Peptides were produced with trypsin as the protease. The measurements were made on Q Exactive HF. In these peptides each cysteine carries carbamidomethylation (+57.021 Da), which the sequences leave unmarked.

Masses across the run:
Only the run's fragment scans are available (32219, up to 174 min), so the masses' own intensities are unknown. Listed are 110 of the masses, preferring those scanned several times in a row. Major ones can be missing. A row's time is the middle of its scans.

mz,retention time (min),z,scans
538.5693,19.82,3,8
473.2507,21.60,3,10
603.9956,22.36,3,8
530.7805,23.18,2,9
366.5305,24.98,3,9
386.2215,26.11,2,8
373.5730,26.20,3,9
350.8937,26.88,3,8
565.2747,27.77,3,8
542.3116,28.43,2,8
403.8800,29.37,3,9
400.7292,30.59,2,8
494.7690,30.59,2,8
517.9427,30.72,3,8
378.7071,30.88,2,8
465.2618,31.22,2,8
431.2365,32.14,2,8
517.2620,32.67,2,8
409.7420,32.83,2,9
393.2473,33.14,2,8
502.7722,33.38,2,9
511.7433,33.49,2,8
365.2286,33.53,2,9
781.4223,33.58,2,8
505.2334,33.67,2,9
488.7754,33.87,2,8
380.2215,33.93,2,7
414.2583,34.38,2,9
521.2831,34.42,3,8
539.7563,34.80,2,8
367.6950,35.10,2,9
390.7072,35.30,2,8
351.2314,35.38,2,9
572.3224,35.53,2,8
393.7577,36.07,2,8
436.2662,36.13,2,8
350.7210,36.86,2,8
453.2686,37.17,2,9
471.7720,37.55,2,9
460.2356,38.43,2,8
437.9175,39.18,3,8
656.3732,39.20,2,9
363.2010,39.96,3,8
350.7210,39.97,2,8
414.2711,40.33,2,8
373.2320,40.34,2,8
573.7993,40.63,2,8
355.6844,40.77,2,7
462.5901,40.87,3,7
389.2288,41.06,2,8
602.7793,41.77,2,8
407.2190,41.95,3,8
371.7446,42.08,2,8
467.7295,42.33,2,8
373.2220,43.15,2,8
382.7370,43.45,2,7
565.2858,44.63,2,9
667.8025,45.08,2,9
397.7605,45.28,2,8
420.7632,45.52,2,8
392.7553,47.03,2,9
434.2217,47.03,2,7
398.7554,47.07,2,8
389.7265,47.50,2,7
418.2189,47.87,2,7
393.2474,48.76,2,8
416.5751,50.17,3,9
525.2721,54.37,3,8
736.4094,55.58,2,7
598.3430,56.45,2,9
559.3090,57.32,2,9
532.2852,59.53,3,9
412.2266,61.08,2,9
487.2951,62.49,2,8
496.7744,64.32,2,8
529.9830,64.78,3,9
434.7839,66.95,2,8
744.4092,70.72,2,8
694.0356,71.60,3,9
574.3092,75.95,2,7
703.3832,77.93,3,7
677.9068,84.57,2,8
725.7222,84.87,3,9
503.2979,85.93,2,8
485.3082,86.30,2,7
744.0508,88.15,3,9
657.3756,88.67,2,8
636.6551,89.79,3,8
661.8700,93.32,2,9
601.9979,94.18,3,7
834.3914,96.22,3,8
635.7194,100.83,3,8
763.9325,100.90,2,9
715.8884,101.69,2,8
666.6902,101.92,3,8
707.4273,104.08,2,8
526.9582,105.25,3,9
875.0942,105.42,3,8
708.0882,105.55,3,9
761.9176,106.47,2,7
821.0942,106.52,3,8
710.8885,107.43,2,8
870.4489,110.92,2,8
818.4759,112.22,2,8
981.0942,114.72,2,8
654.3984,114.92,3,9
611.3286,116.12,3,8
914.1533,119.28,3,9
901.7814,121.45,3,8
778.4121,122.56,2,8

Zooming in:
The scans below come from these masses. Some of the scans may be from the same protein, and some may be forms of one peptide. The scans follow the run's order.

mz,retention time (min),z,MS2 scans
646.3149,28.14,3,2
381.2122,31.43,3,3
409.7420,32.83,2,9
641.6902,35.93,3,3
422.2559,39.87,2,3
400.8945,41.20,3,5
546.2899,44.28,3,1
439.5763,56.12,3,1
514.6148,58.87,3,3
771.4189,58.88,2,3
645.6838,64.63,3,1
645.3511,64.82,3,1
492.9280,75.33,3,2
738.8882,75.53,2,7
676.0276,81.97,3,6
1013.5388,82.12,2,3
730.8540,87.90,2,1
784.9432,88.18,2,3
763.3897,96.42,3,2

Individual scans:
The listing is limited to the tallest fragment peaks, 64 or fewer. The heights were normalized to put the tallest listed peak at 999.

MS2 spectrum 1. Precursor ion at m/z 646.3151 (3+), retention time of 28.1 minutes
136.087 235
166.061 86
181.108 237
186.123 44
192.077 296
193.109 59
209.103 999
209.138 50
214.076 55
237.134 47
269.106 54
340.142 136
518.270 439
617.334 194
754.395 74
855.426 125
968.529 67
Labelled peaks: y6 518.270; y7 +V 617.334; y8 +H 754.395; y10 +LT 968.529; b2 +AH 209.103; b3 +M 340.142; a2 181.108; GK internal 186.123; HV-CO internal 209.138; HV internal 237.134; HM internal 269.106
Suggested sequence: AHMEEDAGKLTHVGGATGR, probability 0.90

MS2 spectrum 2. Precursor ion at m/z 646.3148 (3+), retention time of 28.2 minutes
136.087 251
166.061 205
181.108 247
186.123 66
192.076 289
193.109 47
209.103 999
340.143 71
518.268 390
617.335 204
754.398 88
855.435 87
The same precursor as scan 1 and at about the same time. Shared peaks include scan 1's b2, b3, y6, y7 and y8.
Labelled peaks: y6 518.268; y7 +V 617.335; y8 +H 754.398; y9 +T 855.435; b2 +AH 209.103; b3 +M 340.143; a2 181.108; GK internal 186.123
Suggested sequence: AHMEEDAGKLTHVGGATGR, probability 0.90

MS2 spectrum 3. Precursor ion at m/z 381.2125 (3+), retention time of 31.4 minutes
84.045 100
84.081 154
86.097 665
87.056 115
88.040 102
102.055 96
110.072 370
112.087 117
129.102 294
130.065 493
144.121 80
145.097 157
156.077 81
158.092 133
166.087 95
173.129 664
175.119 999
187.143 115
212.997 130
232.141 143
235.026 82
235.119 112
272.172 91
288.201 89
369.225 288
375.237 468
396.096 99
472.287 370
Labelled peaks: y1 +R 175.119; y2 +P 272.172; y3 +P 369.225; y1-NH3 158.092; imm L/I 86.097; imm R-NH3 112.087
Suggested sequence: STPTITTAPPR, probability 0.30

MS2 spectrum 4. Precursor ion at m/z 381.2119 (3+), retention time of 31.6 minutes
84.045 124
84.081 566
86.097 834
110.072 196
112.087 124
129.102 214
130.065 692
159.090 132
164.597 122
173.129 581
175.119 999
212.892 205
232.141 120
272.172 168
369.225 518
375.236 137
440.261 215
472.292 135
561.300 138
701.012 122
Labelled peaks: y1 +R 175.119; y2 +P 272.172; y3 +P 369.225; y4 +A 440.261; imm K-NH3 84.081; imm L/I 86.097; imm R-NH3 112.087; imm W 159.090
Suggested sequence: LKDWSAAPPR selected as M+1, probability 0.50; or STPTITTAPPR, probability 0.30
Another sequence also explains some of the peaks.

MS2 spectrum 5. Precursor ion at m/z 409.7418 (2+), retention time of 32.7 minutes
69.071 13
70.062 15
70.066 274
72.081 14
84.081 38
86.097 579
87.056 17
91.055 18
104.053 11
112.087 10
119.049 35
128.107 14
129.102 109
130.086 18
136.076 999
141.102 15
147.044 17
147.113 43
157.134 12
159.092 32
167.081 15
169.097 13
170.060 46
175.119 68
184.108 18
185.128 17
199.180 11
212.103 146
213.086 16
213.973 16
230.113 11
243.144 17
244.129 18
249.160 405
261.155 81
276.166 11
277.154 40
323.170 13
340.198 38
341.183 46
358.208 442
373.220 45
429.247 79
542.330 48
Labelled peaks: y1 +K 147.113; y2 +N 261.155; y3 +P 358.208; y4 +A 429.247; y5 +I 542.330; b2 +YI 277.154; y1-H2O 129.102; y1-NH3 130.086; y2-H2O 243.144; y2-NH3 244.129; y3-H2O 340.198; y3-NH3 341.183; a2 249.160; AP-CO internal 141.102; IA-CO internal 157.134; AP internal 169.097; PN-CO internal 184.108; IA internal 185.128; PN internal 212.103; imm P 70.066; imm K-NH3 84.081; imm L/I 86.097; imm N 87.056; imm Y 136.076
Suggested sequence: YIIAPNK, probability 0.99

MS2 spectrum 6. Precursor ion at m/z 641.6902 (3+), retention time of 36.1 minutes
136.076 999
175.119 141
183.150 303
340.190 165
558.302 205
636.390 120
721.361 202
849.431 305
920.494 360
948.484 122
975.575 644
Labelled peaks: y1 +R 175.119; y5 636.390; y8 +PIE 975.575; b6 558.302; b7 +Y 721.361; b8 +Q 849.431; b9 +V 948.484; a9 920.494; imm Y 136.076
Suggested sequence: RVGGSTYQVPIEVKPHR, probability 0.90

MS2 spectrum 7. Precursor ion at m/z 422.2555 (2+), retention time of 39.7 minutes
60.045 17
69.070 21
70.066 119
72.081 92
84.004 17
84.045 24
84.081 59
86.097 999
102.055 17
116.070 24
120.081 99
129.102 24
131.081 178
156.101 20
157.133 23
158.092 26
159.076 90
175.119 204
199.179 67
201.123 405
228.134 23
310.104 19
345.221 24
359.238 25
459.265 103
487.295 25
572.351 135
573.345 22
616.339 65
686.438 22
Labelled peaks: y1 +R 175.119; y3 +VA 345.221; y4 +N 459.265; y5 +L 572.351; b2 +SA 159.076; y1-NH3 158.092; a1 60.045; a2 131.081; LN internal 228.134; imm V 72.081; imm L/I 86.097
Suggested sequence: SAILNVAR, probability 0.80
Source protein: Alpha-1,4 glucan phosphorylase (DC432_02100, A0A2T7WWS5, Microbacterium testaceum), if the peptide is right

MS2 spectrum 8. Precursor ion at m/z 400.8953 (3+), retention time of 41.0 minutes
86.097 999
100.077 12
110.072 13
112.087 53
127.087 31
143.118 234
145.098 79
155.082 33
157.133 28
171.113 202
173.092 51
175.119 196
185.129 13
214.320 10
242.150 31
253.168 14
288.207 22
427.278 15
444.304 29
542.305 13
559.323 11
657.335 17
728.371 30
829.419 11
Labelled peaks: y1 +R 175.119; y2 +L 288.207; y3 +R 444.304; b2 +VA 171.113; b3 +A 242.150; y3-NH3 427.278; y7-NH3 829.419; y10-H2O 2+ 542.305; a2 143.118; AI-CO internal 157.133; AI internal 185.129; imm L/I 86.097; imm R-NH3 112.087
Suggested sequence: VAAIEDASRLR, probability 0.80; or IGLATADDIRR, probability 0.15
Another sequence also explains some of the peaks.

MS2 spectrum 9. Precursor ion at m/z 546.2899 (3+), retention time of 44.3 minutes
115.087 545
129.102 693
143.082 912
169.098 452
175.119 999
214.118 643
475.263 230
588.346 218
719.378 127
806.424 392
Labelled peaks: y1 +R 175.119; y6 719.378; y7 +S 806.424
Suggested sequence: AVNGRYGISAETSRR, probability 0.60

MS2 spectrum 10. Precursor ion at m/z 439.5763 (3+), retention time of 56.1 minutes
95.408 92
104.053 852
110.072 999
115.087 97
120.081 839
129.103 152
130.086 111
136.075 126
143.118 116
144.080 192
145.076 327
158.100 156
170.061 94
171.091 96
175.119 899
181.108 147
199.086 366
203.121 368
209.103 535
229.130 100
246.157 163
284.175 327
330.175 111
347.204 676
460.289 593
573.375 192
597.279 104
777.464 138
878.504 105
Labelled peaks: y1 +R 175.119; y2 +A 246.157; y3 +T 347.204; y4 +L 460.289; y5 +L 573.375; y7 +GF 777.464; y8 +T 878.504; b6 597.279; y2-NH3 229.130; y3-NH3 330.175; a2 203.121; AH-CO internal 181.108; AH internal 209.103; imm M 104.053; imm H 110.072; imm F 120.081
Suggested sequence: MVAHTGFLLTAR, probability 0.85; or MIGHTGFLITAR, probability 0.05
Another sequence also explains some of the peaks.

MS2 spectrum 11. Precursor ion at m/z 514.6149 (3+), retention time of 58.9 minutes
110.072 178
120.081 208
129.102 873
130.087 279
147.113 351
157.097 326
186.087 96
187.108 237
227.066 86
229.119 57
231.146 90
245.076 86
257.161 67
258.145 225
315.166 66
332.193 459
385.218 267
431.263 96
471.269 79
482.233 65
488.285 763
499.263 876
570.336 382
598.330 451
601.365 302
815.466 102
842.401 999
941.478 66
Labelled peaks: y1 +K 147.113; y3 +GQ 332.193; y4 +V 431.263; y5 +G 488.285; y6 +L 601.365; y8 +DV 815.466; b3 +RVE 385.218; b4 +N 499.263; b5 +V 598.330; b7 +ED 842.401; b8 +V 941.478; y1-H2O 129.102; y1-NH3 130.087; y2-H2O 257.161; y2-NH3 258.145; y3-NH3 315.166; b4-NH3 482.233; a4 471.269; a5 570.336; GV internal 157.097; GQ internal 186.087; ED-H2O internal 227.066; VE internal 229.119; ED internal 245.076
Suggested sequence: RVENVEDVLGVGQK, probability 0.99

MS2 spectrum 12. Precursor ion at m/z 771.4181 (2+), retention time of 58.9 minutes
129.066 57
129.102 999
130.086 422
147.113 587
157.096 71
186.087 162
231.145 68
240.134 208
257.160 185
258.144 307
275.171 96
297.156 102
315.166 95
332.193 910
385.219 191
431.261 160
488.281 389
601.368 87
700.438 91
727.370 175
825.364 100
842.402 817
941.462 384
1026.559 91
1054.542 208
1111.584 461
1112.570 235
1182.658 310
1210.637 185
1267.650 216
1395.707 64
Same neutral mass as scan 11, in a different charge state and at about the same time. Shared peaks include that scan's b3, b7, b8, y1, y3, y4, y5 and y6.
Labelled peaks: y1 +K 147.113; y2 +Q 275.171; y3 +G 332.193; y4 +V 431.261; y5 +G 488.281; y6 +L 601.368; y7 +V 700.438; b3 +RVE 385.219; b6 +NVE 727.370; b7 +D 842.402; b8 +V 941.462; b9 +L 1054.542; b10 +G 1111.584; b11 +V 1210.637; b12 +G 1267.650; b13 +Q 1395.707; y1-H2O 129.102; y1-NH3 130.086; y2-H2O 257.160; y2-NH3 258.144; y3-NH3 315.166; y10-NH3 1026.559; b7-NH3 825.364; GV internal 157.096; GQ internal 186.087
Suggested sequence: RVENVEDVLGVGQK, probability 0.99

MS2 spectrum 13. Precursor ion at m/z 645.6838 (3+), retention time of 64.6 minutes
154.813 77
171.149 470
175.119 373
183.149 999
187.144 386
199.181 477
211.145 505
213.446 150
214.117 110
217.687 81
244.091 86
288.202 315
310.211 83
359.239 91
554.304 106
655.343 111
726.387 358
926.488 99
Labelled peaks: y1 +R 175.119; y2 +I 288.202; y4 +HE 554.304; y5 +T 655.343; y6 +A 726.387; a2 199.181; PIV internal 310.211
Suggested sequence: LLPIVNENDTVATHEIR selected as M+1, probability 0.45; or ILPIVNENDTVATHEIR selected as M+1, probability 0.45
Mass alone cannot separate the I and L versions.
Source protein: Glutamate 5-kinase (proB, A0A4Y3QM94, Microbacterium testaceum)

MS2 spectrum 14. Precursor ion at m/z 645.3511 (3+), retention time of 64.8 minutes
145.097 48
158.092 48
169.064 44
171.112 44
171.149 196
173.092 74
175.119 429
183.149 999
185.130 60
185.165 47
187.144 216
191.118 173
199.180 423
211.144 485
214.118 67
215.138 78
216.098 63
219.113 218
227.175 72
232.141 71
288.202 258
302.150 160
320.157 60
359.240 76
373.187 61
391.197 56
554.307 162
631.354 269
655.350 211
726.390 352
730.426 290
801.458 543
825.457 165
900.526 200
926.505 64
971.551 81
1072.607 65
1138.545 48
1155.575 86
Labelled peaks: y1 +R 175.119; y2 +I 288.202; y4 +HE 554.307; y5 +T 655.350; y6 +A 726.390; y7 +V 825.457; y8 +T 926.505; y10 +ND 1155.575; b2 +IL 227.175; y1-NH3 158.092; y10-NH3 1138.545; a2 199.180
Suggested sequence: ILPIVNENDTVATHEIR, probability 0.85; or LLPIVNENDTVATHEIR, probability 0.10
Mass alone cannot separate the I and L versions.
Source protein: Glutamate 5-kinase (proB, A0A4Y3QM94, Microbacterium testaceum)
Looks chimeric with: FATAVAVSQAIGR [z=2] - b2 219.113; y2 232.141; b4 391.197; y6 631.354; y7 730.426; y8 801.458; y9 900.526; y11 1072.607

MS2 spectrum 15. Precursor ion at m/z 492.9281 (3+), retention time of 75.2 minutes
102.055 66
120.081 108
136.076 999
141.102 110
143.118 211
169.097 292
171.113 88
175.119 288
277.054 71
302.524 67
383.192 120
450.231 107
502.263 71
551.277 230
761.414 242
Labelled peaks: y1 +R 175.119; y4 +STS 450.231; y5 +T 551.277; y7 +PL 761.414; b2 +GL 171.113; b5 +YPA 502.263; a2 143.118; PA-CO internal 141.102; PA internal 169.097; PAVD internal 383.192; imm Y 136.076
Suggested sequence: GLYPAVDPLTSTSR, probability 0.90

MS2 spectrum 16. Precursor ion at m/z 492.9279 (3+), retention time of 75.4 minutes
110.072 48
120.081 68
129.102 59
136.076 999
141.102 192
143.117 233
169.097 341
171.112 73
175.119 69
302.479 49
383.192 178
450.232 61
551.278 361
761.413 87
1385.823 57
The same precursor as scan 15 and at about the same time. Recurring here: scan 15's b2, y1, y4, y5 and y7.
Labelled peaks: y1 +R 175.119; y4 +STS 450.232; y5 +T 551.278; y7 +PL 761.413; b2 +GL 171.112; a2 143.117; PA-CO internal 141.102; PA internal 169.097; PAVD internal 383.192; imm Y 136.076
Suggested sequence: GLYPAVDPLTSTSR, probability 0.90

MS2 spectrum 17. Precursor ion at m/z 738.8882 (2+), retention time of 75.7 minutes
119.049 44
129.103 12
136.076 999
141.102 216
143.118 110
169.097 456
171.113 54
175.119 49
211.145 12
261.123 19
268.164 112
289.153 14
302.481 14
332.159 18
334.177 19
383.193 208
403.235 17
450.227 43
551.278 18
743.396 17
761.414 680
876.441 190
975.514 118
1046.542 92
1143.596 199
Same neutral mass as scan 16, in a different charge state and at about the same time. Shared peaks include that scan's b2, y1, y4, y5 and y7.
Labelled peaks: y1 +R 175.119; y4 +STS 450.227; y5 +T 551.278; y7 +PL 761.414; y8 +D 876.441; y9 +V 975.514; y10 +A 1046.542; y11 +P 1143.596; b2 +GL 171.113; b3 +Y 334.177; y7-H2O 743.396; a2 143.118; PA-CO internal 141.102; PA internal 169.097; PL internal 211.145; YP internal 261.123; PAV internal 268.164; YPA internal 332.159; PAVD internal 383.193; imm Y 136.076
Suggested sequence: GLYPAVDPLTSTSR, probability 0.99

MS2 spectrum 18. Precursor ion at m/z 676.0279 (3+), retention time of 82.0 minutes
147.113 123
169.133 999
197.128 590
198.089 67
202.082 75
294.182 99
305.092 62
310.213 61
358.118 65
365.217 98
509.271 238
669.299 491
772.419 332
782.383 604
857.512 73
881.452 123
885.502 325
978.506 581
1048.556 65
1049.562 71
Labelled peaks: y1 +K 147.113; y2 +F 294.182; y3 +A 365.217; y5 +GS 509.271; y6 +C 669.299; y7 +L 782.383; y8 +V 881.452; y9 +P 978.506; b7 772.419; b8 +I 885.502; b9 +Y 1048.556; a8 857.512; PV-CO internal 169.133; PV internal 197.128; NS internal 202.082; CGS internal 305.092; PVL internal 310.213; b9 iso1 1049.562
Suggested sequence: KLTVNSEIYPVLCGSAFK, probability 0.99

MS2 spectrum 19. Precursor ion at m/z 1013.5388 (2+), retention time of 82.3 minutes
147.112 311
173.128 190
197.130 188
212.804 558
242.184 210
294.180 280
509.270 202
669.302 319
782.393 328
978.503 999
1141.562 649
Same neutral mass as scan 18, at another charge and at about the same time. Recurring here: scan 18's y1, y2, y5, y6, y7 and y9.
Labelled peaks: y1 +K 147.112; y2 +F 294.180; y5 +GSA 509.270; y6 +C 669.302; y7 +L 782.393; y9 +PV 978.503; y10 +Y 1141.562; b2 +KL 242.184
Suggested sequence: KLTVNSEIYPVLCGSAFK, probability 0.90

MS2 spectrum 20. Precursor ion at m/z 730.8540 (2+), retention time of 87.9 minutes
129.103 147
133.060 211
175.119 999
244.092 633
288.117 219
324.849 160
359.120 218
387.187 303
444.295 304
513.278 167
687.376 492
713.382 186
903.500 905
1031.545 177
Labelled peaks: y1 +R 175.119; y7 903.500; y9 +GA 1031.545; b2 +DQ 244.092; b3 +D 359.120
Suggested sequence: DQDAGAPEFLELR, probability 0.90

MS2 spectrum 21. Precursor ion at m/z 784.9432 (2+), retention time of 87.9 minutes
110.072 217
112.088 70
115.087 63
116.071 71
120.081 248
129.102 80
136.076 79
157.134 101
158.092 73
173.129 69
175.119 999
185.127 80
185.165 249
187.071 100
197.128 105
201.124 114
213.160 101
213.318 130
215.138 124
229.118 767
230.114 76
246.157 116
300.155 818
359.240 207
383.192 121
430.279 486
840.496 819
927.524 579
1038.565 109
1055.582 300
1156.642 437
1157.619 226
Labelled peaks: y1 +R 175.119; y2 +A 246.157; y3 +L 359.240; y4 +A 430.279; y8 840.496; y9 +S 927.524; y10 +Q 1055.582; y11 +T 1156.642; b2 +LD 229.118; b3 +A 300.155; y1-NH3 158.092; y10-NH3 1038.565; a2 201.124; AL-CO internal 157.134; AL internal 185.127; DA internal 187.071; PV internal 197.128; LT internal 215.138; TQ internal 230.114; imm R-NH3 112.088
Suggested sequence: LDALTQSPVVDALAR, probability 0.90

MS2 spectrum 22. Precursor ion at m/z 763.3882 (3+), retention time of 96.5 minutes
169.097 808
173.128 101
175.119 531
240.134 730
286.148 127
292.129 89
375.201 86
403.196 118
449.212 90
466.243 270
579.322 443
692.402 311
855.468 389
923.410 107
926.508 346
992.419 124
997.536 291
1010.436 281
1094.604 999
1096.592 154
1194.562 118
Labelled peaks: y1 +R 175.119; y8 926.508; y9 +A 997.536; y10 +P 1094.604; b10 1194.562
Suggested sequence: (ac)-MSSQTFRRGTPALPDPSELR, probability 0.60

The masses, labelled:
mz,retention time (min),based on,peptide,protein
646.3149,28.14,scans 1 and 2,AHMEEDAGKLTHVGGATGR,-
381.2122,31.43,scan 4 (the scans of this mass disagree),LKDWSAAPPR selected as M+1 (uncertain),-
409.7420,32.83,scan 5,YIIAPNK,-
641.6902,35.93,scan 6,RVGGSTYQVPIEVKPHR,-
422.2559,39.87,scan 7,SAILNVAR (uncertain),"Alpha-1,4 glucan phosphorylase (A0A2T7WWS5), if the peptide is right"
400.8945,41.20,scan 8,VAAIEDASRLR (uncertain),-
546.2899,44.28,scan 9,AVNGRYGISAETSRR (uncertain),-
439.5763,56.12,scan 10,MVAHTGFLLTAR,-
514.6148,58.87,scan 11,RVENVEDVLGVGQK,-
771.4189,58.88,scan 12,RVENVEDVLGVGQK,-
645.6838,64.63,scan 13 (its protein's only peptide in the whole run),LLPIVNENDTVATHEIR selected as M+1 (I or L uncertain),proB (rests on one peptide)
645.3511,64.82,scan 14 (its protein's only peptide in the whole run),ILPIVNENDTVATHEIR,proB (rests on one peptide)
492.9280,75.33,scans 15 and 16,GLYPAVDPLTSTSR,-
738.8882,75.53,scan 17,GLYPAVDPLTSTSR,-
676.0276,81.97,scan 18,KLTVNSEIYPVLCGSAFK,-
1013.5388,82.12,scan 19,KLTVNSEIYPVLCGSAFK,-
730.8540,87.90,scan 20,DQDAGAPEFLELR,-
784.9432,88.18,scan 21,LDALTQSPVVDALAR,-
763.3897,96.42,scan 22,(ac)-MSSQTFRRGTPALPDPSELR (uncertain),-

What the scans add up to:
- Scans 13 and 14: 2 peptides of Glutamate 5-kinase (proB, A0A4Y3QM94, Microbacterium testaceum). These scans cover residues 133-149 of its 281 residues.